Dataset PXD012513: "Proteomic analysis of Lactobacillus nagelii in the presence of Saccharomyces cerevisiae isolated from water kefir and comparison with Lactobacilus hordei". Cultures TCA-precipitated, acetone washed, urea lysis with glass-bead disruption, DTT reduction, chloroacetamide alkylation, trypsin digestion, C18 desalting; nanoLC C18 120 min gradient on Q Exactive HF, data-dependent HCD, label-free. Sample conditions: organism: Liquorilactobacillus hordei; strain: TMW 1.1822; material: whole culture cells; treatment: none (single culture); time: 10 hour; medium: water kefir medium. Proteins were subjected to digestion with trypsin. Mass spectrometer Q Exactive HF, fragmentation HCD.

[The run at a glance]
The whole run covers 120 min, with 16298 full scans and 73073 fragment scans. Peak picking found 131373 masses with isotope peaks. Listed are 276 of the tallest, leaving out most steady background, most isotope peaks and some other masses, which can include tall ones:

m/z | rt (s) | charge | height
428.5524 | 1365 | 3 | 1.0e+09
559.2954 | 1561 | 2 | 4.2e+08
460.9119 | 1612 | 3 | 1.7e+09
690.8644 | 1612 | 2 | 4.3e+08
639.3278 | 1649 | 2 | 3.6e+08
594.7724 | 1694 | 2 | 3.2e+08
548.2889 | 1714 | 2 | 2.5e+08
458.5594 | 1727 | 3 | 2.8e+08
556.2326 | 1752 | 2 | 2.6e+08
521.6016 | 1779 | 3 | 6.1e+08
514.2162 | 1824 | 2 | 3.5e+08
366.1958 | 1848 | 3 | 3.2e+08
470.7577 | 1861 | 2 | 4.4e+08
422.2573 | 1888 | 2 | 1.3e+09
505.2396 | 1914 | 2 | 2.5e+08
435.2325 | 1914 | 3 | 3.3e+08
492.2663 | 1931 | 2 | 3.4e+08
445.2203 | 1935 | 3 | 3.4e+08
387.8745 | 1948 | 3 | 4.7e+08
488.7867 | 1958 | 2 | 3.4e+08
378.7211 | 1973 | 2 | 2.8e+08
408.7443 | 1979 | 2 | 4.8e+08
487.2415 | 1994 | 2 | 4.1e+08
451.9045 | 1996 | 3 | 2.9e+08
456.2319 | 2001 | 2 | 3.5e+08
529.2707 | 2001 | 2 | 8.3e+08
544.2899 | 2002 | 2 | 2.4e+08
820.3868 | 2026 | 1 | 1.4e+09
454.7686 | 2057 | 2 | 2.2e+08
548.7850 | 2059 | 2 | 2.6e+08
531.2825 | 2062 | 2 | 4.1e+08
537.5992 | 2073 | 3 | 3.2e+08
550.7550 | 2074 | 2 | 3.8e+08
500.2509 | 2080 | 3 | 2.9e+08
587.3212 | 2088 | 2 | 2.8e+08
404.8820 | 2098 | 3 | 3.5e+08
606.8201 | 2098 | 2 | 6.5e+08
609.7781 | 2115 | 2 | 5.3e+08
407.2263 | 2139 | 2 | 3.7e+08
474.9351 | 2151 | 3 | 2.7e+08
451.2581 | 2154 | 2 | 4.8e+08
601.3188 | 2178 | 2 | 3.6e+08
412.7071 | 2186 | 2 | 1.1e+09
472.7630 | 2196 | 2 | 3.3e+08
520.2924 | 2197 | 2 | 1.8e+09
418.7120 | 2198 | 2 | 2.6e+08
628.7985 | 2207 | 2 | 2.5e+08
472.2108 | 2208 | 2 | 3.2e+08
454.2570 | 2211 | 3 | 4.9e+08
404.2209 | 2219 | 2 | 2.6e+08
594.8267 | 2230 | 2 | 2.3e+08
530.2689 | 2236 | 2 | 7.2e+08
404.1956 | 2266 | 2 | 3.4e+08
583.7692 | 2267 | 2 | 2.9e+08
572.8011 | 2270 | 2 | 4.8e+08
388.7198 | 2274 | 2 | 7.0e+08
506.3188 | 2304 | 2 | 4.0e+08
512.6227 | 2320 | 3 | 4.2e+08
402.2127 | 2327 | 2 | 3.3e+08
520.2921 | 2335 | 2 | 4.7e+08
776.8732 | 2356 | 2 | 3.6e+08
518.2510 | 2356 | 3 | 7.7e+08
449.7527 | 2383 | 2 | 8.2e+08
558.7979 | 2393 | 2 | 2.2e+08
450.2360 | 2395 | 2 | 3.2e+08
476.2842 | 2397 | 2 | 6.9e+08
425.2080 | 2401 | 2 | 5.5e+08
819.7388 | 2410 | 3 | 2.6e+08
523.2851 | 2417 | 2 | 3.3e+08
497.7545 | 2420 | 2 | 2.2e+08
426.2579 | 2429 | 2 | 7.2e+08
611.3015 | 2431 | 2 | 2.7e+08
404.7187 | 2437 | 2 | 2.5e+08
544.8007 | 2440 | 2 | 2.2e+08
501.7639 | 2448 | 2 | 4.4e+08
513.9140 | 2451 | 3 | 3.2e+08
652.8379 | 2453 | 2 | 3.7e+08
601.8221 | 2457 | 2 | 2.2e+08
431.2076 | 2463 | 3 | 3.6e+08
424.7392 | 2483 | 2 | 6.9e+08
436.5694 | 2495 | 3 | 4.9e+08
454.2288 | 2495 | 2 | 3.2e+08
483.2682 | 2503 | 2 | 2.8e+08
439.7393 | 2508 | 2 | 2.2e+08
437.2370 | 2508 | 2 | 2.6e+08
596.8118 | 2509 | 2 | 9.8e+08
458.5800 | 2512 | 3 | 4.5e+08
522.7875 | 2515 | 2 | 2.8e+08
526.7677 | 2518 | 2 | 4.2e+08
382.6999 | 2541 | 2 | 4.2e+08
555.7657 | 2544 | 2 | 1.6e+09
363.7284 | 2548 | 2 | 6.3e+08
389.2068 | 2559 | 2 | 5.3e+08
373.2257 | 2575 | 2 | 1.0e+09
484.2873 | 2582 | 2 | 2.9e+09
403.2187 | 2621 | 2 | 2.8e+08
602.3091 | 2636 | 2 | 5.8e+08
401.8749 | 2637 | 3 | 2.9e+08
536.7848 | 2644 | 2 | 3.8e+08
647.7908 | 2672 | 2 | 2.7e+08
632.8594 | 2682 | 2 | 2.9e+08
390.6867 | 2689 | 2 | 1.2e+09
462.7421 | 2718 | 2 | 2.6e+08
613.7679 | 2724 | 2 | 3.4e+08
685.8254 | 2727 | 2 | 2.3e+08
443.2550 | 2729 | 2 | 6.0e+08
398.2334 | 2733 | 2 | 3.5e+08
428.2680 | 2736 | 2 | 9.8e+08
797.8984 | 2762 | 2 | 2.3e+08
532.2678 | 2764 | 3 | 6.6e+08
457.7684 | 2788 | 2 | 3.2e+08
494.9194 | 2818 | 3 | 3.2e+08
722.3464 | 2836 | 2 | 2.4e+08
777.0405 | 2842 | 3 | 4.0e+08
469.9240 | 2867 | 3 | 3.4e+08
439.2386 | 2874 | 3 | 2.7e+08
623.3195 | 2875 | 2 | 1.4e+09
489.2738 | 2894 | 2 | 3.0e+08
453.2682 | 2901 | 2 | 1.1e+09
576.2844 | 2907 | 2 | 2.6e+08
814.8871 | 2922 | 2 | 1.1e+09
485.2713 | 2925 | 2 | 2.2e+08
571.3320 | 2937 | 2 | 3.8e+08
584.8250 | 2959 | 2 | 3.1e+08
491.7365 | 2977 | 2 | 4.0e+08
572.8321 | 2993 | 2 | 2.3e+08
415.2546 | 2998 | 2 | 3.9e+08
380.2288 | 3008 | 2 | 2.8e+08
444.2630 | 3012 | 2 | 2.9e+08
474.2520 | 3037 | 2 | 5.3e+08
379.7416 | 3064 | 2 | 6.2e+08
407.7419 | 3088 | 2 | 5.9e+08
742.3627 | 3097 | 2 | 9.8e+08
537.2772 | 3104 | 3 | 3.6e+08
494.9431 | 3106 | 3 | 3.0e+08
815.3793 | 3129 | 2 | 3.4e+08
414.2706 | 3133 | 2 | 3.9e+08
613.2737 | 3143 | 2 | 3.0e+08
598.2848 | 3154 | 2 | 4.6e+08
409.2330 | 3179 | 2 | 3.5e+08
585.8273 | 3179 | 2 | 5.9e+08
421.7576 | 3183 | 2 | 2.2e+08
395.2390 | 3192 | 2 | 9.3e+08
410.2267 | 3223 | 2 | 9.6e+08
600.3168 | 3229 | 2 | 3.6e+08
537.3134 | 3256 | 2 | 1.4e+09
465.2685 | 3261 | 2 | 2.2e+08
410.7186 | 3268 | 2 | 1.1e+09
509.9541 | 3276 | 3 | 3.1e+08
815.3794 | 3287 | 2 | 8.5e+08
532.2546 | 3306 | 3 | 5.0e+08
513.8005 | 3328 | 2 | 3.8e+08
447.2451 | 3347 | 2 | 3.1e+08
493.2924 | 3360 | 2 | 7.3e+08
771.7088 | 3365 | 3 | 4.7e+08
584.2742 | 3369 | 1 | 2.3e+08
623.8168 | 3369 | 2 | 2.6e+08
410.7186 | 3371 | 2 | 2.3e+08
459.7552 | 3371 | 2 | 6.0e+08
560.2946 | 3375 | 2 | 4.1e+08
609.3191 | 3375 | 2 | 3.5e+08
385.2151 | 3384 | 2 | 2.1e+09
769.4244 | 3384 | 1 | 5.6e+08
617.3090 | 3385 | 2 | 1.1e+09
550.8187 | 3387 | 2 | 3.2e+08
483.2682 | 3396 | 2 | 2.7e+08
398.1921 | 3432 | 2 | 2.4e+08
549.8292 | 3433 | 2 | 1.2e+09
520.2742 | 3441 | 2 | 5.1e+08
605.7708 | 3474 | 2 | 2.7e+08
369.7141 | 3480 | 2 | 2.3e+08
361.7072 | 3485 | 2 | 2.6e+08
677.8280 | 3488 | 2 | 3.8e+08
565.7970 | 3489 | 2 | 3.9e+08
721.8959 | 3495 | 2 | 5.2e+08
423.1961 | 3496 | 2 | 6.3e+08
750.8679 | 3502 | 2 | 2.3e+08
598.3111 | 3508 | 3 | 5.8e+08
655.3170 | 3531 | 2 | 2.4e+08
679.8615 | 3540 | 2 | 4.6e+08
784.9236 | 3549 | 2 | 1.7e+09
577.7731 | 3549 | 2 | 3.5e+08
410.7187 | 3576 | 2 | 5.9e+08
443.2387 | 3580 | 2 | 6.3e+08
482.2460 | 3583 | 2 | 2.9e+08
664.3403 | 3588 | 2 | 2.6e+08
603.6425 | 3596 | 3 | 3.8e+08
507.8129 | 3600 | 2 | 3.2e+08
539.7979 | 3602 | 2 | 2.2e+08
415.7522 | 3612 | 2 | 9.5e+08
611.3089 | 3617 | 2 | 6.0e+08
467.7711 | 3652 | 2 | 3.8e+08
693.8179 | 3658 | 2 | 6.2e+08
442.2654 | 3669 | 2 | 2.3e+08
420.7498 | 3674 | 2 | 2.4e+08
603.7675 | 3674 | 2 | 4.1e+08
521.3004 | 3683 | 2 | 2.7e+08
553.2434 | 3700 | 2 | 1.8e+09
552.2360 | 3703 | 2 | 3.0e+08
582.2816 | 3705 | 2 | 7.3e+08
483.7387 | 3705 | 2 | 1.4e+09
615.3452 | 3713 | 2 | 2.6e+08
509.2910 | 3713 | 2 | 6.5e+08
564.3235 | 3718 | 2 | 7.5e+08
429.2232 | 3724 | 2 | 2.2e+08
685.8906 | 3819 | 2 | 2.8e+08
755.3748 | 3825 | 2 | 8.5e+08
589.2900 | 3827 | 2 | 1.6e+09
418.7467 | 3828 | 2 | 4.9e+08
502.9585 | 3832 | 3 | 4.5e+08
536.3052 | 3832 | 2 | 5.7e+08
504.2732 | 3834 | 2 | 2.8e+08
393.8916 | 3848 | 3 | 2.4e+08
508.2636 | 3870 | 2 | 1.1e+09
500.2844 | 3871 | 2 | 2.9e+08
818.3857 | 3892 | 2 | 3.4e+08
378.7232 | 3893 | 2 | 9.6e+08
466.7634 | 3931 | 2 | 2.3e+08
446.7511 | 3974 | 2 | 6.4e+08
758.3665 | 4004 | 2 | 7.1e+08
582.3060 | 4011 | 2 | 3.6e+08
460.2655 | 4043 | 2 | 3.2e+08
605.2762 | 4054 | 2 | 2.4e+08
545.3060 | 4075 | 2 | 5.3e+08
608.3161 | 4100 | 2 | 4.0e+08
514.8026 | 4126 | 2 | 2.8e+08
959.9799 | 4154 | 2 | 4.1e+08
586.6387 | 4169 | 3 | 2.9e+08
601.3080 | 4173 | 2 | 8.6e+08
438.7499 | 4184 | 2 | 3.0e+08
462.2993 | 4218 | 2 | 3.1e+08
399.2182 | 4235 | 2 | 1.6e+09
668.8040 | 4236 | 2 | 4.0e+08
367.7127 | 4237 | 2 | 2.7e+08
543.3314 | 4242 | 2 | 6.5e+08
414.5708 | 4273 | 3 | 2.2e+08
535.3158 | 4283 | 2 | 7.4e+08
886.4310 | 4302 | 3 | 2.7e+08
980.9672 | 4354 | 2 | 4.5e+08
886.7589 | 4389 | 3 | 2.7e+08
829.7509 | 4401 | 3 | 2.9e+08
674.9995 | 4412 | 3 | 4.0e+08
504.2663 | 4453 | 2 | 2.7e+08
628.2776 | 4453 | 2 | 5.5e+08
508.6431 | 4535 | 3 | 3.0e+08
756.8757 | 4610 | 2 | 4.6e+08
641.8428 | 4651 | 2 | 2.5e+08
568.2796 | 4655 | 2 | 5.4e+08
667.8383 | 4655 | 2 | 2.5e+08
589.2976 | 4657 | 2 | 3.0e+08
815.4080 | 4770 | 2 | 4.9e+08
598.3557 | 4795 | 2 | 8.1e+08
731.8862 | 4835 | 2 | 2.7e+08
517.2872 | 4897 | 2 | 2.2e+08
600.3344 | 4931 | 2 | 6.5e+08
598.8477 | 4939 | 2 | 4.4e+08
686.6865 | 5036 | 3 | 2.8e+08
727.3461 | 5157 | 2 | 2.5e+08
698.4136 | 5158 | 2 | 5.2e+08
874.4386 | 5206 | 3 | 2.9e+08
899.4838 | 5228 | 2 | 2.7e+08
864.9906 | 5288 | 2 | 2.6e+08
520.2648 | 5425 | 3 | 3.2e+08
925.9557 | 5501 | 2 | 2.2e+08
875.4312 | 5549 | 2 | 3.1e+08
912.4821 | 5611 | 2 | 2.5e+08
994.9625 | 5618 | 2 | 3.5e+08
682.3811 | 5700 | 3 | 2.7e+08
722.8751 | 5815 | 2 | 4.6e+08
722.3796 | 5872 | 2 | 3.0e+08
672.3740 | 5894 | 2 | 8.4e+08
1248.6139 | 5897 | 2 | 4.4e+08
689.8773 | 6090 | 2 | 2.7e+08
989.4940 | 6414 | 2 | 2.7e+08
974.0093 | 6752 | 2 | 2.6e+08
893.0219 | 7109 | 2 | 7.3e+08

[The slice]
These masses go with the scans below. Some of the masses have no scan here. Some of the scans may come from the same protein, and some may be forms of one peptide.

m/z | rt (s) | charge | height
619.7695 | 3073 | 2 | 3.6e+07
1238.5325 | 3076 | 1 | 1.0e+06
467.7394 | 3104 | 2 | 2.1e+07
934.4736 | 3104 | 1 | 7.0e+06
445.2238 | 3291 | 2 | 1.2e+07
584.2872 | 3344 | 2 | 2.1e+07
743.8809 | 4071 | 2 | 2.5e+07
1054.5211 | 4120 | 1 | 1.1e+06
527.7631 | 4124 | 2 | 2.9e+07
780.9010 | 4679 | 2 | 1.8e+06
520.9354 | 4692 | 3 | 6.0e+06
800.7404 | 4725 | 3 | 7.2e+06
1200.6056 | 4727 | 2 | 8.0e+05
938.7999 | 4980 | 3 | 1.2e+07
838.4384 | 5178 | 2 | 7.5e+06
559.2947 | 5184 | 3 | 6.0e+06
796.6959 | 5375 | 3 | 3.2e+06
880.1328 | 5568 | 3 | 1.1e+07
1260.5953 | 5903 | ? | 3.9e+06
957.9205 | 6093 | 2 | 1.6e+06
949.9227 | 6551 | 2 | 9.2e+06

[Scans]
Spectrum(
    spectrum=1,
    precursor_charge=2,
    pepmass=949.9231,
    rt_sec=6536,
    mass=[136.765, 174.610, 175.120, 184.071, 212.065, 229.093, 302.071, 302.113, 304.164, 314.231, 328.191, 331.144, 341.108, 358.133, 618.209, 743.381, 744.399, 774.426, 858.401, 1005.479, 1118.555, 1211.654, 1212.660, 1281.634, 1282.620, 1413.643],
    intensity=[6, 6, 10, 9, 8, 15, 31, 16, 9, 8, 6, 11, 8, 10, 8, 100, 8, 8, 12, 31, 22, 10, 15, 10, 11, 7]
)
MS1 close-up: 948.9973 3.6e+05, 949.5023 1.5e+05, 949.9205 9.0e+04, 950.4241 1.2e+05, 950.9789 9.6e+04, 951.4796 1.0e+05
Ion assignments:
175.120	y_1
304.164	y_2
743.381	y_6
858.401	y_7
1005.479	y_8
1118.555	y_9
1281.634	y_10
229.093	b_2
358.133	b_3
618.209	b_5
212.065	b_2-NH3
341.108	b_3-NH3
Assignment: NNEEMYLFDPWGVER
ID confidence: confident, 99%
From: Ribonucleoside-diphosphate reductase (BSQ49_02845, A0A3Q8CZF3, Liquorilactobacillus hordei)

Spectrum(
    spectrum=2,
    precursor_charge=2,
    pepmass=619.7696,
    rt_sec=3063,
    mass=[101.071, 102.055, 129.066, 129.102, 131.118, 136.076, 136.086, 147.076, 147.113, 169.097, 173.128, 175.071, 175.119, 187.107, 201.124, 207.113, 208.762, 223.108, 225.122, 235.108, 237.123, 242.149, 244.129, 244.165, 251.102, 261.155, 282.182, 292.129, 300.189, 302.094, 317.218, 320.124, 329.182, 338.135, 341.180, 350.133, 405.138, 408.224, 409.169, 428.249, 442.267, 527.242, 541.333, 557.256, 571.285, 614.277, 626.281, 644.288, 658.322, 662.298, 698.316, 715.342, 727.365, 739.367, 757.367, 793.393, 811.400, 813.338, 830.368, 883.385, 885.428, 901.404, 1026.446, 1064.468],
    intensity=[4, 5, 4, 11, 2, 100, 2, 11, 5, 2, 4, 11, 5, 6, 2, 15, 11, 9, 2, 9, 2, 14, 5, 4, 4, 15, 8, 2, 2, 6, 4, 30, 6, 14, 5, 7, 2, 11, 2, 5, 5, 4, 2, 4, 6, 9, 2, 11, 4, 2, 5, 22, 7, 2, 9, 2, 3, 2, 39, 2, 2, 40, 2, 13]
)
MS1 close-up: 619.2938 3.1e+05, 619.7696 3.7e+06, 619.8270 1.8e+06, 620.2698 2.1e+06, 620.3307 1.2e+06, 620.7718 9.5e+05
Ion assignments:
147.113	y_1
261.155	y_2
408.224	y_3
571.285	y_4
658.322	y_5
715.342	y_6
830.368	y_7
901.404	y_8
1064.468	y_9
175.071	b_2
338.135	b_3
409.169	b_4
129.102	y_1-H2O
244.129	y_2-NH3
698.316	y_6-NH3
813.338	y_7-NH3
320.124	b_3-H2O
147.076	a_2
207.113	int. YA-CO
223.108	int. SY-CO
235.108	int. YA
251.102	int. SY
350.133	int. YAD
136.076	immonium Y
Assignment: SSYADGSYFNK
ID confidence: confident, 99%
From: Ribonucleoside-diphosphate reductase (BSQ49_02845, A0A3Q8CZF3, Liquorilactobacillus hordei)

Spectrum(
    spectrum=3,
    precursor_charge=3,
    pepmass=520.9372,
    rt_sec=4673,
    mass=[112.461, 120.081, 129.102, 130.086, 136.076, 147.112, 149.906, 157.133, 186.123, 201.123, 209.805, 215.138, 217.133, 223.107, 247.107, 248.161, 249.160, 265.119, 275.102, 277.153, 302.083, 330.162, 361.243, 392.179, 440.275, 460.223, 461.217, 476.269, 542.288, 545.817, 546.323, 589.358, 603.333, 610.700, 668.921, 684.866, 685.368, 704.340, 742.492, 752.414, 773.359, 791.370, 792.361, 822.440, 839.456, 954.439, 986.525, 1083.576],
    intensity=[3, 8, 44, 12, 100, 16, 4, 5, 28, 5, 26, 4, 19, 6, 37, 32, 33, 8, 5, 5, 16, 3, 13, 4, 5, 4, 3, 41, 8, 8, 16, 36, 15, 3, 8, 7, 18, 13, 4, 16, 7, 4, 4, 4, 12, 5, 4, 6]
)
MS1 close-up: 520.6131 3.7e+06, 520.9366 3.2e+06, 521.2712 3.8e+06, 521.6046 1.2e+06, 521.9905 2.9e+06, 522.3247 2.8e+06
Ion assignments:
147.112	y_1
248.161	y_2
361.243	y_3
476.269	y_4
589.358	y_5
752.414	y_6
839.456	y_7
986.525	y_8
1083.576	y_9
542.288	y_9++
129.102	y_1-H2O
130.086	y_1-NH3
822.440	y_7-NH3
275.102	b_2-H2O
460.223	b_4-H2O
704.340	b_6-H2O
791.370	b_7-H2O
792.361	b_7-NH3
954.439	b_8-H2O
265.119	a_2
186.123	int. GK
215.138	int. IT
249.160	int. YI-CO
277.153	int. YI
392.179	int. YID
120.081	immonium F
136.076	immonium Y
Assignment: EYGKPFSYIDITK
ID confidence: confident, 99%
From: Ribonucleoside-diphosphate reductase (BSQ49_02845, A0A3Q8CZF3, Liquorilactobacillus hordei)

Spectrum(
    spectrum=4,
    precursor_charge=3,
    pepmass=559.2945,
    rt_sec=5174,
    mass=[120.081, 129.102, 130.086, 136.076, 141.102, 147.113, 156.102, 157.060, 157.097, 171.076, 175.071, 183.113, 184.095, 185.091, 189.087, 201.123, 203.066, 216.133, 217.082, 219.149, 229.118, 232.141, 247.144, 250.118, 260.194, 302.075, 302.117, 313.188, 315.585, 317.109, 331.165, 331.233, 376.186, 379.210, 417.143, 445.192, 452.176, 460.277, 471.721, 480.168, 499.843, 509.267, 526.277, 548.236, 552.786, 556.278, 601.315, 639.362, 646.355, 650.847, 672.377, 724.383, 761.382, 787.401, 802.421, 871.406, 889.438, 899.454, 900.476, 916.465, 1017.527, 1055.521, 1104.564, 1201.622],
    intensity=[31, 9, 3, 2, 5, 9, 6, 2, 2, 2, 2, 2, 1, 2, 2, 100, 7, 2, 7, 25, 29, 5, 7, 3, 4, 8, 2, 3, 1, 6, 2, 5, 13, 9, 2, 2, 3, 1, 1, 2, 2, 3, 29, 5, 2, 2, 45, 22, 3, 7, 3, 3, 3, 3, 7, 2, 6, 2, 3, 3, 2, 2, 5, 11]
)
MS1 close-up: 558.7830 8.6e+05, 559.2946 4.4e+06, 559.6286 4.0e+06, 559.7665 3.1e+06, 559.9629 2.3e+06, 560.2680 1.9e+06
Ion assignments:
147.113	y_1
260.194	y_2
331.233	y_3
460.277	y_4
646.355	y_5
761.382	y_6
889.438	y_7
1017.527	y_8
509.267	y_8++
1104.564	y_9
552.786	y_9++
1201.622	y_10
601.315	y_10++
650.847	y_11++
724.383	y_12++
229.118	b_2
376.186	b_3
129.102	y_1-H2O
130.086	y_1-NH3
201.123	a_2
157.097	int. PS-CO
185.091	int. PS
216.133	int. SK
219.149	int. FV-CO
247.144	int. FV
313.188	int. PSK
120.081	immonium F
Assignment: DIFVPSKQDWEALK
ID confidence: confident, 99%
From: Ribonucleoside-diphosphate reductase (BSQ49_02845, A0A3Q8CZF3, Liquorilactobacillus hordei)

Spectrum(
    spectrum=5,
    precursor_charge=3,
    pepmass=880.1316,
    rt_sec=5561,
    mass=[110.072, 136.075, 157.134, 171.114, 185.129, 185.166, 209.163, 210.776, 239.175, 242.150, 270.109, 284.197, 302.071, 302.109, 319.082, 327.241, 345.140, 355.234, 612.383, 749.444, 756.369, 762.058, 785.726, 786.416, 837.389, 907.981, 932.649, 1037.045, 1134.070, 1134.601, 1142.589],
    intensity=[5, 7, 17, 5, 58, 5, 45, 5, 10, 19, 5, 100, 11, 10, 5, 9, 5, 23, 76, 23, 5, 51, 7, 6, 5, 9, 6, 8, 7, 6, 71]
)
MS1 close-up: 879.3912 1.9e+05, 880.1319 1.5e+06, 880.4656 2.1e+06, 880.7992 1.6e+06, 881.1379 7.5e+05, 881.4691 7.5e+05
Ion assignments:
612.383	y_5
749.444	y_6
907.981	y_16++
1142.589	y_21++
185.129	b_2
284.197	b_3
355.234	b_4
1134.070	y_21-NH3++
157.134	a_2
327.241	a_4
171.114	int. AV
242.150	int. AVA
270.109	int. PN[+0.9840]G
110.072	immonium H
136.075	immonium Y
Assignment: LAVAPN[+0.9840]GSISYINDTTASLHPIINR
ID confidence: likely, 80%
Lower-ranked matches: LAVAPNGSISYIN[+0.9840]DTTASLHPIINR - unlikely, 10%
From: Ribonucleoside-diphosphate reductase (BSQ49_02845, A0A3Q8CZF3, Liquorilactobacillus hordei)

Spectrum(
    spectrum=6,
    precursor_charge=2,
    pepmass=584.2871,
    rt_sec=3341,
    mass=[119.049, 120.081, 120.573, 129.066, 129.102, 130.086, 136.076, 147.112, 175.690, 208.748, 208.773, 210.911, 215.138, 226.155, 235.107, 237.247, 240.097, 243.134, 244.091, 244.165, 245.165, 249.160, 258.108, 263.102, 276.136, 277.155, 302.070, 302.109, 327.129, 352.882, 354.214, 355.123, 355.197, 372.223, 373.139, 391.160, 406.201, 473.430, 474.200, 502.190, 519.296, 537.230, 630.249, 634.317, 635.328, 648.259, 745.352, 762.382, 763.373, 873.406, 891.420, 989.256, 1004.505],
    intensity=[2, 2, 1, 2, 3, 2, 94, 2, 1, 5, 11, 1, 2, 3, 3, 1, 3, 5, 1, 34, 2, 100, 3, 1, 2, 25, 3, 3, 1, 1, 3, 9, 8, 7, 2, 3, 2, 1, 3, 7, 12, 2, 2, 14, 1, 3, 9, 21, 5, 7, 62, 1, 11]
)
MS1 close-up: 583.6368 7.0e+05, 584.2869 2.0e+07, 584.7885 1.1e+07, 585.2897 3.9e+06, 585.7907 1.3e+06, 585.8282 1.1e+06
Ion assignments:
147.112	y_1
244.165	y_2
372.223	y_3
519.296	y_4
634.317	y_5
762.382	y_6
891.420	y_7
1004.505	y_8
277.155	b_2
406.201	b_3
129.102	y_1-H2O
130.086	y_1-NH3
226.155	y_2-H2O
354.214	y_3-H2O
355.197	y_3-NH3
745.352	y_6-NH3
873.406	y_7-H2O
249.160	a_2
215.138	int. LE-CO
235.107	int. DF-CO
240.097	int. EQ-H2O
243.134	int. LE
244.091	int. QD
258.108	int. EQ
263.102	int. DF
276.136	int. FQ
391.160	int. QDF
120.081	immonium F
136.076	immonium Y
Assignment: YLEQDFQPK
ID confidence: confident, 99%
From: Ribonucleoside-diphosphate reductase (BSQ49_02845, A0A3Q8CZF3, Liquorilactobacillus hordei)

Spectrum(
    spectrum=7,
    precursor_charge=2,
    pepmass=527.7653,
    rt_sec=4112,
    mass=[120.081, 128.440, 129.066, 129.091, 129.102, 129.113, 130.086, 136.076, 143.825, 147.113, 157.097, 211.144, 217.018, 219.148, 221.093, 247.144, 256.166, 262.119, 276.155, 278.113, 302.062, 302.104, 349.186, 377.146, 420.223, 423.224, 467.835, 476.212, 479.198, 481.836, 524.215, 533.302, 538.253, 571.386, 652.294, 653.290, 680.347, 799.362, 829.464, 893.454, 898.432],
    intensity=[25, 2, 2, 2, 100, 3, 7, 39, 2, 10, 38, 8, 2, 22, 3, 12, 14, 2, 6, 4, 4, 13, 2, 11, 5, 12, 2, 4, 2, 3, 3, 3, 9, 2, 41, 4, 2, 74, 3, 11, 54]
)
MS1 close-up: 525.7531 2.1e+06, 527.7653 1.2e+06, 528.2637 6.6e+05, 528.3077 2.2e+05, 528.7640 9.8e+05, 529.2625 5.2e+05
Ion assignments:
147.113	y_1
276.155	y_2
423.224	y_3
538.253	y_4
652.294	y_5
799.362	y_6
898.432	y_7
157.097	b_2
256.166	b_3
130.086	y_1-NH3
129.102	a_2
219.148	int. VF-CO
247.144	int. VF
262.119	int. FN
377.146	int. FND
476.212	int. VFND
524.215	int. FNDF
120.081	immonium F
Assignment: GVVFNDFEK
ID confidence: confident, 99%
From: Ribonucleoside-diphosphate reductase (BSQ49_02845, A0A3Q8CZF3, Liquorilactobacillus hordei)

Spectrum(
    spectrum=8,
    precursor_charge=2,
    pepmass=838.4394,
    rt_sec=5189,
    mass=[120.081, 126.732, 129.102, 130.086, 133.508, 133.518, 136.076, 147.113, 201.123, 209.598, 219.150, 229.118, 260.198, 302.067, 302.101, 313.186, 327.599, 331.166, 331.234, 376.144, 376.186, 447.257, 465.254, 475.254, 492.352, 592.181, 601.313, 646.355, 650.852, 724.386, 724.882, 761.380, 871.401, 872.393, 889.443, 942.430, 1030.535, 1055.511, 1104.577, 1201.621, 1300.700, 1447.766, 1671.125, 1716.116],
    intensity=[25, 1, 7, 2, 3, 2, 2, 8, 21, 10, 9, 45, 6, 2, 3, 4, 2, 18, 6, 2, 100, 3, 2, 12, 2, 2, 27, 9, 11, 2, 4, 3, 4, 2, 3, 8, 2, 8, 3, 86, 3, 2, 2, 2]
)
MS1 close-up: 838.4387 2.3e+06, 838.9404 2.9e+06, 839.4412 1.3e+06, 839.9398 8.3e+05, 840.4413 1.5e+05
The same neutral mass as scan 4, in a different charge state and at about the same time. The peaks in common include that scan's y_5, y_6, y_7, y_9, y_10, y_10++, y_11++ and y_12++.
Ion assignments:
147.113	y_1
260.198	y_2
331.234	y_3
646.355	y_5
761.380	y_6
889.443	y_7
1104.577	y_9
1201.621	y_10
601.313	y_10++
1300.700	y_11
650.852	y_11++
1447.766	y_12
724.386	y_12++
229.118	b_2
376.186	b_3
475.254	b_4
1030.535	b_9
129.102	y_1-H2O
130.086	y_1-NH3
201.123	a_2
313.186	int. PSK
120.081	immonium F
724.882	y_12++ iso1
Assignment: DIFVPSKQDWEALK
ID confidence: confident, 99%
From: Ribonucleoside-diphosphate reductase (BSQ49_02845, A0A3Q8CZF3, Liquorilactobacillus hordei)

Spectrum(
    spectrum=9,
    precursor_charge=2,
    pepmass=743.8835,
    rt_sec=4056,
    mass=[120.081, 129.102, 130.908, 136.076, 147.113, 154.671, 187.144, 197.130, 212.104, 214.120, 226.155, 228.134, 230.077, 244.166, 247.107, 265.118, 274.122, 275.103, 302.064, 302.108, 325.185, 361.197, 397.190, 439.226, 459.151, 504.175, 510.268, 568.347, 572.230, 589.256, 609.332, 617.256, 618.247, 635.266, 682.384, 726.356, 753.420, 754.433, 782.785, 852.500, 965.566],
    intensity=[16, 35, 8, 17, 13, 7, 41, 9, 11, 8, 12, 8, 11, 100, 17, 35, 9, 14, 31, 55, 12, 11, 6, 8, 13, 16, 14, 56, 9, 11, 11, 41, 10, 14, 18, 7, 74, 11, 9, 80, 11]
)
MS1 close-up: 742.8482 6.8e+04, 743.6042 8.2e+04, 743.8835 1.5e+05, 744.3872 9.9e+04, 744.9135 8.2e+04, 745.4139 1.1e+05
Ion assignments:
147.113	y_1
244.166	y_2
568.347	y_5
682.384	y_6
753.420	y_7
852.500	y_8
965.566	y_9
635.266	b_5
129.102	y_1-H2O
226.155	y_2-H2O
275.103	b_2-H2O
504.175	b_4-H2O
617.256	b_5-H2O
618.247	b_5-NH3
265.118	a_2
212.104	int. NP
228.134	int. NL
230.077	int. DN
325.185	int. PNI
439.226	int. NPNI
136.076	immonium Y
Assignment: EYDNLVANPNIPK
ID confidence: confident, 99%
From: Ribonucleoside-diphosphate reductase (BSQ49_02845, A0A3Q8CZF3, Liquorilactobacillus hordei)

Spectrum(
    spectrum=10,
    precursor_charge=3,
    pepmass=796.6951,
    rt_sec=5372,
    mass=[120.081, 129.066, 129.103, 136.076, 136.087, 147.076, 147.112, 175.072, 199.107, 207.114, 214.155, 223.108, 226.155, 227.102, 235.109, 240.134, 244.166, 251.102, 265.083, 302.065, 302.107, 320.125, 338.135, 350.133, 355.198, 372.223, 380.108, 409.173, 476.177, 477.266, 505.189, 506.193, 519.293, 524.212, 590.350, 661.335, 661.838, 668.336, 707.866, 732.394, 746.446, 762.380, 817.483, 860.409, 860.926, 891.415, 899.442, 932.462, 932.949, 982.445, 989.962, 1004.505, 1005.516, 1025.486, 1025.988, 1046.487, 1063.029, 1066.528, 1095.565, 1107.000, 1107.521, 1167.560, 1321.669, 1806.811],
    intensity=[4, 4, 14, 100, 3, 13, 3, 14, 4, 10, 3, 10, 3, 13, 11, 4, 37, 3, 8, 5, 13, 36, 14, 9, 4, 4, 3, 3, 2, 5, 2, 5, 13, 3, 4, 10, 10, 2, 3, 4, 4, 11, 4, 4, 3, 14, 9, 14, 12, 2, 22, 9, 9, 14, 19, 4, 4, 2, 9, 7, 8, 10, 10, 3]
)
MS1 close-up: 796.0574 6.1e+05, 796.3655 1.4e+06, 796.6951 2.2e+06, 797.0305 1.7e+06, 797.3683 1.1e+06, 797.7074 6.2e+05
Ion assignments:
147.112	y_1
244.166	y_2
372.223	y_3
519.293	y_4
762.380	y_6
891.415	y_7
1004.505	y_8
1167.560	y_9
860.409	y_13++
932.462	y_15++
989.962	y_16++
1025.486	y_17++
1107.000	y_18++
175.072	b_2
338.135	b_3
409.173	b_4
129.103	y_1-H2O
226.155	y_2-H2O
355.198	y_3-NH3
320.125	b_3-H2O
506.193	b_5-H2O
147.076	a_2
207.114	int. YA-CO
223.108	int. SY-CO
235.109	int. YA
251.102	int. SY
350.133	int. YAD
120.081	immonium F
136.076	immonium Y
1005.516	y_8 iso1
1025.988	y_17++ iso1
Assignment: SSYADGSYFNKYLEQDFQPK as its M+1 isotope
ID confidence: probable, 85%
From: Ribonucleoside-diphosphate reductase (BSQ49_02845, A0A3Q8CZF3, Liquorilactobacillus hordei)

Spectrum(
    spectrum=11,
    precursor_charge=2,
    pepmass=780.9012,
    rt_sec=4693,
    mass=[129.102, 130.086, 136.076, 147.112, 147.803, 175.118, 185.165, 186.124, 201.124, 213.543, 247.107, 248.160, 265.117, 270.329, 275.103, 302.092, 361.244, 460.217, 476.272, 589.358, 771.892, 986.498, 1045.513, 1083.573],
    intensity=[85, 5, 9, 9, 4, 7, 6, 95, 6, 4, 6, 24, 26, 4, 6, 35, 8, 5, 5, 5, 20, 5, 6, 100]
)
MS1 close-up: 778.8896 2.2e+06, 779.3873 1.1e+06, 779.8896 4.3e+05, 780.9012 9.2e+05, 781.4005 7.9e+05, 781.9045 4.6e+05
Same neutral mass as scan 3, in a different charge state and at about the same time. Shared peaks include that scan's y_1, y_2, y_3, y_4, y_5 and y_9.
Ion assignments:
147.112	y_1
248.160	y_2
361.244	y_3
476.272	y_4
589.358	y_5
1083.573	y_9
129.102	y_1-H2O
130.086	y_1-NH3
275.103	b_2-H2O
460.217	b_4-H2O
265.117	a_2
771.892	prec-H2O++
186.124	int. GK
136.076	immonium Y
Assignment: EYGKPFSYIDITK
ID confidence: confident, 99%
From: Ribonucleoside-diphosphate reductase (BSQ49_02845, A0A3Q8CZF3, Liquorilactobacillus hordei)

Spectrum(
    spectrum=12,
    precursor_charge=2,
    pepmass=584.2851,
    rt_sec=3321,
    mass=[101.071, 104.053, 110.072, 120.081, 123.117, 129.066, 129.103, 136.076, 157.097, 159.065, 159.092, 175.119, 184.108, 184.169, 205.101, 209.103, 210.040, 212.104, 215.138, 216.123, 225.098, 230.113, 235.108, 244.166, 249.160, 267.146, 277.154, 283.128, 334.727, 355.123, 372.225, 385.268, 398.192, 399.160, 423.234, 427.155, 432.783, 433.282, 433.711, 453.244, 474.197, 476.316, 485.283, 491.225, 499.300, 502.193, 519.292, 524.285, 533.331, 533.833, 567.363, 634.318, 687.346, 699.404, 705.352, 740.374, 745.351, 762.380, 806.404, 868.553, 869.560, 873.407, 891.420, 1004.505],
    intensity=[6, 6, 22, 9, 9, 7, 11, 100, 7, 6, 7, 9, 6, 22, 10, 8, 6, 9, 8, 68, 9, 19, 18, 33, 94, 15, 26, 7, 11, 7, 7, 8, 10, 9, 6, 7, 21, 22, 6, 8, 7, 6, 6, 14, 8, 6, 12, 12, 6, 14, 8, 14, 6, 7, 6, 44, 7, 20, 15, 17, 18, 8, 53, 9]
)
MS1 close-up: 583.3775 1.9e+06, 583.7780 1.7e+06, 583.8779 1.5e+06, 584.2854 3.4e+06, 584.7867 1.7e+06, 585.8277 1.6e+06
The same precursor as scan 6 and at about the same time. Recurring here: that scan's b_2, y_2, y_3, y_4, y_5, y_6, y_7 and y_8.
Ion assignments:
244.166	y_2
372.225	y_3
519.292	y_4
634.318	y_5
762.380	y_6
891.420	y_7
1004.505	y_8
277.154	b_2
129.103	y_1-H2O
745.351	y_6-NH3
873.407	y_7-H2O
249.160	a_2
101.071	immonium Q
120.081	immonium F
136.076	immonium Y
Assignment: YLEQDFQPK
ID confidence: confident, 99%
From: Ribonucleoside-diphosphate reductase (BSQ49_02845, A0A3Q8CZF3, Liquorilactobacillus hordei)

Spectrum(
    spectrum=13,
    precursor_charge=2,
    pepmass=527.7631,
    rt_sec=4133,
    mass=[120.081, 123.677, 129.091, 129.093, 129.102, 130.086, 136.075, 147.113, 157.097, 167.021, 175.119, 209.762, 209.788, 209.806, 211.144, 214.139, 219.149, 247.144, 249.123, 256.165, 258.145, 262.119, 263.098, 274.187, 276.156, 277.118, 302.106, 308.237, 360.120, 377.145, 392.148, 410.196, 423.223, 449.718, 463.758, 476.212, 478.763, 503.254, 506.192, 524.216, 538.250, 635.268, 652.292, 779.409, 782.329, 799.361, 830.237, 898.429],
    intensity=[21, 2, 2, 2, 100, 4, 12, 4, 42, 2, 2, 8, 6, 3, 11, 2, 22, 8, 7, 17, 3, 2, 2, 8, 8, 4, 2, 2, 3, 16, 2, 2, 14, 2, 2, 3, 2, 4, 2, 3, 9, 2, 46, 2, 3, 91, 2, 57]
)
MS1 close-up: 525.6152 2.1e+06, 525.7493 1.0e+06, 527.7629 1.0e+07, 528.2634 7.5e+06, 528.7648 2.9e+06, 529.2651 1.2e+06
Same precursor as scan 7 and at about the same time. Shared peaks include that scan's b_3, y_1, y_2, y_3, y_4, y_5, y_6 and y_7.
Ion assignments:
147.113	y_1
276.156	y_2
423.223	y_3
538.250	y_4
652.292	y_5
799.361	y_6
898.429	y_7
449.718	y_7++
157.097	b_2
256.165	b_3
130.086	y_1-NH3
258.145	y_2-H2O
635.268	y_5-NH3
782.329	y_6-NH3
129.102	a_2
219.149	int. VF-CO
247.144	int. VF
249.123	int. FE-CO
262.119	int. FN
277.118	int. FE
377.145	int. FND
392.148	int. DFE
476.212	int. VFND
524.216	int. FNDF
120.081	immonium F
Assignment: GVVFNDFEK
ID confidence: confident, 99%
From: Ribonucleoside-diphosphate reductase (BSQ49_02845, A0A3Q8CZF3, Liquorilactobacillus hordei)

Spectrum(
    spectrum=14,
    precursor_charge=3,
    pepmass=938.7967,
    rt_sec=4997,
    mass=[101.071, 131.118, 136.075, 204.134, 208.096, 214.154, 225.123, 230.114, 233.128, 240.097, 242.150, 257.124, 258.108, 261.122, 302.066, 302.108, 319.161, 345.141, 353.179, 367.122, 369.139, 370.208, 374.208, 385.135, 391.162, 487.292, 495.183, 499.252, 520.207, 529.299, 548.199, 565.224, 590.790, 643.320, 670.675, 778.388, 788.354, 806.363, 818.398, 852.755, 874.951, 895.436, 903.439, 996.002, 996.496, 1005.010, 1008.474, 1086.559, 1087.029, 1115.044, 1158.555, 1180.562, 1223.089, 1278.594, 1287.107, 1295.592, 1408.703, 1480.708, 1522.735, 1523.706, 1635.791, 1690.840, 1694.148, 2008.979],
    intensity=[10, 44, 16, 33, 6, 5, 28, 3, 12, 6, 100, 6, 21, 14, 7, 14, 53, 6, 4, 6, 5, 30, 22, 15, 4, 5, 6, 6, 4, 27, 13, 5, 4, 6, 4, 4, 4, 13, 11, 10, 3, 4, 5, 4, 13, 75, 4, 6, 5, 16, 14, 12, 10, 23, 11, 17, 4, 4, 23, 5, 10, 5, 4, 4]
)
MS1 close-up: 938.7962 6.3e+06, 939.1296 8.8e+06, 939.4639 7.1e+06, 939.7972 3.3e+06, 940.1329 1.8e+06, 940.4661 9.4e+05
Ion assignments:
204.134	y_2
319.161	y_3
529.299	y_5
1008.474	y_9
1180.562	y_11
590.790	y_11++
1295.592	y_12
1408.703	y_13
1522.735	y_14
1635.791	y_15
818.398	y_15++
874.951	y_16++
2008.979	y_18
1005.010	y_18++
1086.559	y_19++
1115.044	y_20++
1158.555	y_21++
1223.089	y_22++
1287.107	y_23++
242.150	b_2
370.208	b_3
499.252	b_4
806.363	b_7
903.439	b_8
1278.594	y_12-NH3
996.002	y_18-H2O++
996.496	y_18-NH3++
225.123	b_2-NH3
353.179	b_3-NH3
788.354	b_7-H2O
214.154	a_2
230.114	int. QE-CO
233.128	int. YP-CO
240.097	int. QE-H2O
257.124	int. QQ
258.108	int. QE
261.122	int. YP
345.141	int. QES
374.208	int. PYI
487.292	int. PYII
101.071	immonium Q
136.075	immonium Y
Assignment: LQQESGYPYIINIDTANHNNPIN[+0.9840]GK
ID confidence: confident, 99%
From: Ribonucleoside-diphosphate reductase (BSQ49_02845, A0A3Q8CZF3, Liquorilactobacillus hordei)

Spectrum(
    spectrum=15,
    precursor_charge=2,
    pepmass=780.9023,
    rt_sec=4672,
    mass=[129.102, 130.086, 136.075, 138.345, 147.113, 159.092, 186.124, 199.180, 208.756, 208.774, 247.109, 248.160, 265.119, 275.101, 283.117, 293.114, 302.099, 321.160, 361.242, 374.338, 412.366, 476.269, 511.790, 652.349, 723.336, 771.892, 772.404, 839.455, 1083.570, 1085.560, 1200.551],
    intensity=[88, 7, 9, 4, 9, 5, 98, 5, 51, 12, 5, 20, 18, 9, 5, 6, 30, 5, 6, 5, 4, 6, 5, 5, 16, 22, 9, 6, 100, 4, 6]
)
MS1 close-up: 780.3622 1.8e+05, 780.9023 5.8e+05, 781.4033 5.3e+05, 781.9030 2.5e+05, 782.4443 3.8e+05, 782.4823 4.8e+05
Same neutral mass as scan 3, at another charge and at about the same time. Recurring here: that scan's y_1, y_2, y_3, y_4, y_7 and y_9.
Ion assignments:
147.113	y_1
248.160	y_2
361.242	y_3
476.269	y_4
839.455	y_7
1083.570	y_9
293.114	b_2
1200.551	b_10
129.102	y_1-H2O
130.086	y_1-NH3
275.101	b_2-H2O
265.119	a_2
771.892	prec-H2O++
723.336	int. PFSYID
136.075	immonium Y
Assignment: EYGKPFSYIDITK
ID confidence: confident, 99%
From: Ribonucleoside-diphosphate reductase (BSQ49_02845, A0A3Q8CZF3, Liquorilactobacillus hordei)

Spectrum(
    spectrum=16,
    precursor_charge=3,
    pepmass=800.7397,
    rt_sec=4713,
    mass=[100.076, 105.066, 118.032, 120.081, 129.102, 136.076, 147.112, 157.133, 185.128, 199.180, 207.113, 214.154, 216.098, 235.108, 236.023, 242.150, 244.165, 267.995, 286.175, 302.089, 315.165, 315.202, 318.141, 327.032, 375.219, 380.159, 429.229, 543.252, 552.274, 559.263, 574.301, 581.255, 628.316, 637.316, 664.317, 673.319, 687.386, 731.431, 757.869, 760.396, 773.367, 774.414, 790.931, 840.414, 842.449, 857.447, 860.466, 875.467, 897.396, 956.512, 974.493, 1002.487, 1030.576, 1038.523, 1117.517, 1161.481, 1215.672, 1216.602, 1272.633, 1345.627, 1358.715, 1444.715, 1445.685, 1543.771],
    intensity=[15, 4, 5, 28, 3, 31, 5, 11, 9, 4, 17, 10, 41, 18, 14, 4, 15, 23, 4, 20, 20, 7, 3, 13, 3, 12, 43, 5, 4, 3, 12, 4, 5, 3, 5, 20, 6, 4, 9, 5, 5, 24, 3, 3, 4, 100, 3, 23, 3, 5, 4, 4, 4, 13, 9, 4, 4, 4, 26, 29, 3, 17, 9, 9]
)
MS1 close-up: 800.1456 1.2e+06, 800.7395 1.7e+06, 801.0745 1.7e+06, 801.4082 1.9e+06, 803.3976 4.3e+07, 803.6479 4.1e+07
Ion assignments:
147.112	y_1
760.396	y_7
857.447	y_8
429.229	y_8++
956.512	y_9
185.128	b_2
286.175	b_3
1117.517	b_10
559.263	b_10++
1345.627	b_12
673.319	b_12++
1444.715	b_13
1543.771	b_14
129.102	y_1-H2O
543.252	y_5-NH3
840.414	y_8-NH3
664.317	b_12-H2O++
157.133	a_2
214.154	int. IQ-CO
242.150	int. IQ
136.076	immonium Y
Assignment: ALTYVTDHSEIDVVPSIQNGNK
ID confidence: probable, 90%
From: Ribonucleoside-diphosphate reductase (BSQ49_02845, A0A3Q8CZF3, Liquorilactobacillus hordei)

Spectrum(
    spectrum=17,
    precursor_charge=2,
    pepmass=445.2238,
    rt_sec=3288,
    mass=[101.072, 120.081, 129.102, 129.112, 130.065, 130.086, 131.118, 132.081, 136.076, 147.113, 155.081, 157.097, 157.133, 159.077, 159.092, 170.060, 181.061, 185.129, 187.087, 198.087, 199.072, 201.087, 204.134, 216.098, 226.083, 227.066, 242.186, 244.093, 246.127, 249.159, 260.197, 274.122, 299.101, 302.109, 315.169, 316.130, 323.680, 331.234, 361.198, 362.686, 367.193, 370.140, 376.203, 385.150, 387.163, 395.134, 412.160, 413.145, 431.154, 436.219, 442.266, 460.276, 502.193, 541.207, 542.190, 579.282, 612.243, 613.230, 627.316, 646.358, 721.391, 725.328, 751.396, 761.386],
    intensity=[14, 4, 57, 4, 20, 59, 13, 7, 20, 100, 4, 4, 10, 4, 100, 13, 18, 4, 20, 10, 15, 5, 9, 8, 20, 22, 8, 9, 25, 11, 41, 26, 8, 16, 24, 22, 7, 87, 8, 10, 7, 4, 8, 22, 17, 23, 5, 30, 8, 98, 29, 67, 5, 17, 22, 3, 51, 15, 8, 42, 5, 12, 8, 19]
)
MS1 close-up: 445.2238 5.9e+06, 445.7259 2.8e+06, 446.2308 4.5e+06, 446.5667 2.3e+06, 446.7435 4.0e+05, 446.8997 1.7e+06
Relative to scan 4, the neutral mass is about 786.43 Da lighter. The peaks in common include scan 4's y_1, y_2, y_3, y_4, y_5 and y_6.
Ion assignments:
147.113	y_1
260.197	y_2
331.234	y_3
460.276	y_4
646.358	y_5
323.680	y_5++
761.386	y_6
244.093	b_2
129.102	y_1-H2O
130.086	y_1-NH3
242.186	y_2-H2O
442.266	y_4-H2O
315.169	y_5-NH3++
226.083	b_2-H2O
227.066	b_2-NH3
412.160	b_3-H2O
413.145	b_3-NH3
541.207	b_4-H2O
542.190	b_4-NH3
612.243	b_5-H2O
613.230	b_5-NH3
725.328	b_6-H2O
101.072	a_1
216.098	a_2
436.219	prec-H2O++
157.133	int. AL-CO
185.129	int. AL
201.087	int. EA
316.130	int. WE
431.154	int. DWE
502.193	int. DWEA
159.092	immonium W
Assignment: QDWEALK
ID confidence: confident, 99%
From: Ribonucleoside-diphosphate reductase (BSQ49_02845, A0A3Q8CZF3, Liquorilactobacillus hordei)

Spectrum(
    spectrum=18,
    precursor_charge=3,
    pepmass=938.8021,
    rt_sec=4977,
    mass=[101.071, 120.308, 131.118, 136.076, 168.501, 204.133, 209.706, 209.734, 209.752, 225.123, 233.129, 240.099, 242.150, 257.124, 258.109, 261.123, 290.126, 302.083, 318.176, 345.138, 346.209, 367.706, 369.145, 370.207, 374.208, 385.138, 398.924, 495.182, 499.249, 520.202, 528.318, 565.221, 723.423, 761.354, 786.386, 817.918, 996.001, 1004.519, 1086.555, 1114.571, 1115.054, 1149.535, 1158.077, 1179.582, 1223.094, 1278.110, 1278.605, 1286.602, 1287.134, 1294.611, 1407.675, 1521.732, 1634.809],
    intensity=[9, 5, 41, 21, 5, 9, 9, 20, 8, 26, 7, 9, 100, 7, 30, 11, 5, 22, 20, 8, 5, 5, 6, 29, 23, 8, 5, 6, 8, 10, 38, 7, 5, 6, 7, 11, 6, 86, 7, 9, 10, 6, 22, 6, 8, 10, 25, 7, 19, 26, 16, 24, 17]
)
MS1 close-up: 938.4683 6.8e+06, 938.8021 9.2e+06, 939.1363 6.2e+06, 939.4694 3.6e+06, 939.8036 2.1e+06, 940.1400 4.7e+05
Ion assignments:
204.133	y_2
318.176	y_3
528.318	y_5
1294.611	y_12
1407.675	y_13
1521.732	y_14
817.918	y_15++
1004.519	y_18++
1114.571	y_20++
1158.077	y_21++
1286.602	y_23++
242.150	b_2
370.207	b_3
499.249	b_4
1179.582	b_10
1634.809	b_14
996.001	y_18-NH3++
1278.110	y_23-NH3++
225.123	b_2-NH3
233.129	int. YP-CO
240.099	int. QE-H2O
257.124	int. QQ
258.109	int. QE
261.123	int. YP
345.138	int. QES
374.208	int. PYI
101.071	immonium Q
136.076	immonium Y
1278.605	y_23-NH3++ iso1
Assignment: LQQESGYPYIINIDTANHNNPINGK as its M+1 isotope
ID confidence: confident, 99%
From: Ribonucleoside-diphosphate reductase (BSQ49_02845, A0A3Q8CZF3, Liquorilactobacillus hordei)

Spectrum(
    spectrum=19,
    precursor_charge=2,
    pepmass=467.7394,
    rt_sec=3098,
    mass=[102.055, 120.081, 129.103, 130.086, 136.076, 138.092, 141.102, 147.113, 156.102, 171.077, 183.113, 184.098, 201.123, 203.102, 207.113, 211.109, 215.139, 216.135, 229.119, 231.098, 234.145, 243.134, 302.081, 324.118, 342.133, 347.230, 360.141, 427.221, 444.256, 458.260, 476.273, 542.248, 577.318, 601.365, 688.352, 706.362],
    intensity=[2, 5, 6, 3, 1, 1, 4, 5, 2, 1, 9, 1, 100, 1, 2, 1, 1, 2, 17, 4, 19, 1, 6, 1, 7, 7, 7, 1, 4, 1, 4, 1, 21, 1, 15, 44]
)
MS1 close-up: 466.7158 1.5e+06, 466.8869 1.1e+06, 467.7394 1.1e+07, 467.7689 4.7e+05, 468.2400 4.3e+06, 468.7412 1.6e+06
Ion assignments:
147.113	y_1
234.145	y_2
347.230	y_3
476.273	y_4
577.318	y_5
706.362	y_6
229.119	b_2
129.103	y_1-H2O
130.086	y_1-NH3
216.135	y_2-H2O
458.260	y_4-H2O
688.352	y_6-H2O
211.109	b_2-H2O
201.123	a_2
203.102	int. ET-CO
215.139	int. LE-CO
231.098	int. ET
243.134	int. LE
342.133	int. ETE-H2O
360.141	int. ETE
102.055	immonium E
Assignment: DLETEISK
ID confidence: confident, 99%
From: Ribonucleoside-diphosphate reductase (BSQ49_02845, A0A3Q8CZF3, Liquorilactobacillus hordei)

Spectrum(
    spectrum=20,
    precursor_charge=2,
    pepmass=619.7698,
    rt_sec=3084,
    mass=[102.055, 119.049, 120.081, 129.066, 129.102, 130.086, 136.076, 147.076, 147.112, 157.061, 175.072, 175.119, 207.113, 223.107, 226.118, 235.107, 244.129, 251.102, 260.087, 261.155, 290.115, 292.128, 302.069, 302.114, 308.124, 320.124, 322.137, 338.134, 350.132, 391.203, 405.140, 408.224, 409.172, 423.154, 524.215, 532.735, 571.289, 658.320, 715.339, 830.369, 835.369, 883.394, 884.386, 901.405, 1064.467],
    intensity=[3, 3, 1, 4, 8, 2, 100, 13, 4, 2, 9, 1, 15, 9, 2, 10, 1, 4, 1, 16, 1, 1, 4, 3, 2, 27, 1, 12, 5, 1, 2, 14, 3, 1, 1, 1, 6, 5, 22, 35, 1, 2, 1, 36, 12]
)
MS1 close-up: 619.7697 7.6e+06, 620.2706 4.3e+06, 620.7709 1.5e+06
The same precursor as scan 2 and at about the same time. The peaks in common include scan 2's y_2, y_3, y_4, y_5, y_6, y_7, y_8 and y_9.
Ion assignments:
147.112	y_1
261.155	y_2
408.224	y_3
571.289	y_4
658.320	y_5
715.339	y_6
830.369	y_7
901.405	y_8
1064.467	y_9
532.735	y_9++
175.072	b_2
338.134	b_3
409.172	b_4
129.102	y_1-H2O
130.086	y_1-NH3
244.129	y_2-NH3
883.394	y_8-H2O
884.386	y_8-NH3
157.061	b_2-H2O
320.124	b_3-H2O
147.076	a_2
207.113	int. YA-CO
223.107	int. SY-CO
235.107	int. YA
251.102	int. SY
260.087	int. DGS
290.115	int. GSY-H2O
308.124	int. GSY
322.137	int. SYA
350.132	int. YAD
423.154	int. DGSY
120.081	immonium F
136.076	immonium Y
Assignment: SSYADGSYFNK
ID confidence: confident, 99%
From: Ribonucleoside-diphosphate reductase (BSQ49_02845, A0A3Q8CZF3, Liquorilactobacillus hordei)

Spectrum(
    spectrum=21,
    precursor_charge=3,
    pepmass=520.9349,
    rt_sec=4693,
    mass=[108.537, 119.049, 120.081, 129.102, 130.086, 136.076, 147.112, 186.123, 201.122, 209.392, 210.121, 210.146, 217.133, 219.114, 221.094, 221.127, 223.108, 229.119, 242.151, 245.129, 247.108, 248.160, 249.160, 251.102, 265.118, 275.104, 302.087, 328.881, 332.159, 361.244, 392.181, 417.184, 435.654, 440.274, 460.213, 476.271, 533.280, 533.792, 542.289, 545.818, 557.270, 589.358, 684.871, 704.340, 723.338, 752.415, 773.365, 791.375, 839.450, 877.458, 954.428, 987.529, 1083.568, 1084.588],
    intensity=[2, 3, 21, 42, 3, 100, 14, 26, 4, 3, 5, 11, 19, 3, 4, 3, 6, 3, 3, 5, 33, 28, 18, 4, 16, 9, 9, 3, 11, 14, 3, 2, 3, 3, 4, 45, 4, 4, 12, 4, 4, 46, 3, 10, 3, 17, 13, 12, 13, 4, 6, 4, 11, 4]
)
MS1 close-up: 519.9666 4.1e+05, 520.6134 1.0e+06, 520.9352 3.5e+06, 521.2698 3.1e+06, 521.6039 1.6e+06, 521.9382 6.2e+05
Same neutral mass as scan 11, at another charge and at about the same time. Shared peaks include that scan's y_1, y_2, y_3, y_4, y_5 and y_9.
Ion assignments:
147.112	y_1
248.160	y_2
361.244	y_3
476.271	y_4
589.358	y_5
752.415	y_6
839.450	y_7
1083.568	y_9
542.289	y_9++
129.102	y_1-H2O
130.086	y_1-NH3
533.280	y_9-H2O++
275.104	b_2-H2O
460.213	b_4-H2O
557.270	b_5-H2O
704.340	b_6-H2O
791.375	b_7-H2O
954.428	b_8-H2O
265.118	a_2
186.123	int. GK
201.122	int. ID-CO
217.133	int. PF-CO
223.108	int. SY-CO
229.119	int. ID
245.129	int. PF
251.102	int. SY
332.159	int. PFS
392.181	int. YID
723.338	int. PFSYID
120.081	immonium F
136.076	immonium Y
Assignment: EYGKPFSYIDITK
ID confidence: confident, 99%
From: Ribonucleoside-diphosphate reductase (BSQ49_02845, A0A3Q8CZF3, Liquorilactobacillus hordei)

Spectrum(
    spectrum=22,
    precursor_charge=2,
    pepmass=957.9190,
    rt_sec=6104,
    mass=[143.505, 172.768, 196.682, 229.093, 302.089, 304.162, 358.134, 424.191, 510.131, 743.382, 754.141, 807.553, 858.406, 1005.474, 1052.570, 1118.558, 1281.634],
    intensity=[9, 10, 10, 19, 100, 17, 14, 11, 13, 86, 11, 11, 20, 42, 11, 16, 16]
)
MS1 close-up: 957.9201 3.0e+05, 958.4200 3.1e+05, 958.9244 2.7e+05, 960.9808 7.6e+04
Compared with scan 1, the neutral mass is about 15.99 Da heavier. Shared peaks include scan 1's b_2, b_3, y_2, y_6, y_7, y_8, y_9 and y_10.
Ion assignments:
304.162	y_2
743.382	y_6
858.406	y_7
1005.474	y_8
1118.558	y_9
1281.634	y_10
229.093	b_2
358.134	b_3
424.191	int. M[+15.9949]YL
Assignment: NNEEM[+15.9949]YLFDPWGVER
ID confidence: confident, 99%
From: Ribonucleoside-diphosphate reductase (BSQ49_02845, A0A3Q8CZF3, Liquorilactobacillus hordei)

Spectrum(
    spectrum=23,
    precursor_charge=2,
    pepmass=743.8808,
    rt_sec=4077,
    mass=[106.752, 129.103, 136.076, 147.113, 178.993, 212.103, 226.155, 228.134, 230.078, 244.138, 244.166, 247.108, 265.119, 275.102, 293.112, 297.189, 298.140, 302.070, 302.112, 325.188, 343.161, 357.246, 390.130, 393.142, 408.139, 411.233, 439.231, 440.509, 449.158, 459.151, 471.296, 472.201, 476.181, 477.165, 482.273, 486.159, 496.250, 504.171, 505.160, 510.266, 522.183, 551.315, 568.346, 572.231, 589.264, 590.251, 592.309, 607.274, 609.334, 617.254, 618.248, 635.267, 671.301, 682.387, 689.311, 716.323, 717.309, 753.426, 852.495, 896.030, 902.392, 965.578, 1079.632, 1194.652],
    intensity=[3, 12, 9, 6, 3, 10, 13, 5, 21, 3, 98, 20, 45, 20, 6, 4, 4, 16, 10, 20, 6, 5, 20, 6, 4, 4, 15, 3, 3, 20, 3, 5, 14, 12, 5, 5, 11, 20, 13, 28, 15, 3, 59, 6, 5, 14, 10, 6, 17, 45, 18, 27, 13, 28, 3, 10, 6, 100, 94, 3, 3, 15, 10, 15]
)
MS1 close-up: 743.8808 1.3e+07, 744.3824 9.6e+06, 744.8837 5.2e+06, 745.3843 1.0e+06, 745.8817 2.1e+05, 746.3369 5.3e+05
The same precursor as scan 9 and at about the same time. The peaks in common include that scan's b_5, y_1, y_2, y_5, y_6, y_7, y_8 and y_9.
Ion assignments:
147.113	y_1
244.166	y_2
357.246	y_3
471.296	y_4
568.346	y_5
682.387	y_6
753.426	y_7
852.495	y_8
965.578	y_9
1194.652	y_11
293.112	b_2
408.139	b_3
522.183	b_4
635.267	b_5
129.103	y_1-H2O
226.155	y_2-H2O
551.315	y_5-NH3
275.102	b_2-H2O
390.130	b_3-H2O
504.171	b_4-H2O
505.160	b_4-NH3
617.254	b_5-H2O
716.323	b_6-H2O
717.309	b_6-NH3
902.392	b_8-NH3
265.119	a_2
607.274	a_5
212.103	int. NP
228.134	int. NL
230.078	int. DN
325.188	int. PNI
343.161	int. DNL
393.142	int. YDN
439.231	int. NPNI
136.076	immonium Y
Assignment: EYDNLVANPNIPK
ID confidence: confident, 99%
From: Ribonucleoside-diphosphate reductase (BSQ49_02845, A0A3Q8CZF3, Liquorilactobacillus hordei)

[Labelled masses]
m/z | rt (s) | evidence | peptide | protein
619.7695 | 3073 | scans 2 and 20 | SSYADGSYFNK | Ribonucleoside-diphosphate reductase (A0A3Q8CZF3)
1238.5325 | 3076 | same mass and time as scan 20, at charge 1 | SSYADGSYFNK | Ribonucleoside-diphosphate reductase (A0A3Q8CZF3)
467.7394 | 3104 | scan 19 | DLETEISK | Ribonucleoside-diphosphate reductase (A0A3Q8CZF3)
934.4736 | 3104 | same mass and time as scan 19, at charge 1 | DLETEISK | Ribonucleoside-diphosphate reductase (A0A3Q8CZF3)
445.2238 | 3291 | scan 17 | QDWEALK | Ribonucleoside-diphosphate reductase (A0A3Q8CZF3)
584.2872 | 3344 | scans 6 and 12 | YLEQDFQPK | Ribonucleoside-diphosphate reductase (A0A3Q8CZF3)
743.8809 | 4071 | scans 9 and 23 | EYDNLVANPNIPK | Ribonucleoside-diphosphate reductase (A0A3Q8CZF3)
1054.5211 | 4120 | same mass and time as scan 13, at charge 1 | GVVFNDFEK | Ribonucleoside-diphosphate reductase (A0A3Q8CZF3)
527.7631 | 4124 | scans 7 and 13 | GVVFNDFEK | Ribonucleoside-diphosphate reductase (A0A3Q8CZF3)
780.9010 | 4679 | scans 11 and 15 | EYGKPFSYIDITK | Ribonucleoside-diphosphate reductase (A0A3Q8CZF3)
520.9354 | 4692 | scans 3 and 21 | EYGKPFSYIDITK | Ribonucleoside-diphosphate reductase (A0A3Q8CZF3)
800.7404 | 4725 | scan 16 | ALTYVTDHSEIDVVPSIQNGNK | Ribonucleoside-diphosphate reductase (A0A3Q8CZF3)
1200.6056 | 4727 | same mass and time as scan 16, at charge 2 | ALTYVTDHSEIDVVPSIQNGNK | Ribonucleoside-diphosphate reductase (A0A3Q8CZF3)
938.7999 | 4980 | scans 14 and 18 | LQQESGYPYIINIDTANHNNPINGK as its M+1 isotope | Ribonucleoside-diphosphate reductase (A0A3Q8CZF3)
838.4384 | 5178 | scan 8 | DIFVPSKQDWEALK | Ribonucleoside-diphosphate reductase (A0A3Q8CZF3)
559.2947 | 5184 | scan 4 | DIFVPSKQDWEALK | Ribonucleoside-diphosphate reductase (A0A3Q8CZF3)
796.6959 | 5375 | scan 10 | SSYADGSYFNKYLEQDFQPK as its M+1 isotope | Ribonucleoside-diphosphate reductase (A0A3Q8CZF3)
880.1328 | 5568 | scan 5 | LAVAPN[+0.9840]GSISYINDTTASLHPIINR (uncertain) | Ribonucleoside-diphosphate reductase (A0A3Q8CZF3)
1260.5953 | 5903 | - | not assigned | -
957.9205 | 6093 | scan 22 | NNEEM[+15.9949]YLFDPWGVER | Ribonucleoside-diphosphate reductase (A0A3Q8CZF3)
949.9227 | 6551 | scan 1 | NNEEMYLFDPWGVER | Ribonucleoside-diphosphate reductase (A0A3Q8CZF3)

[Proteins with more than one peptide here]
- Scans 1, 2, 3, 4, 5, 6, 7, 8, 9, 10, 11, 12, 13, 14, 15, 16, 17, 18, 19, 20, 21, 22 and 23: 13 peptides of Ribonucleoside-diphosphate reductase (BSQ49_02845, A0A3Q8CZF3, Liquorilactobacillus hordei). These scans cover residues 298-338, 345-377, 437-458, 513-541, 551-564 and 578-602 of its 723 residues.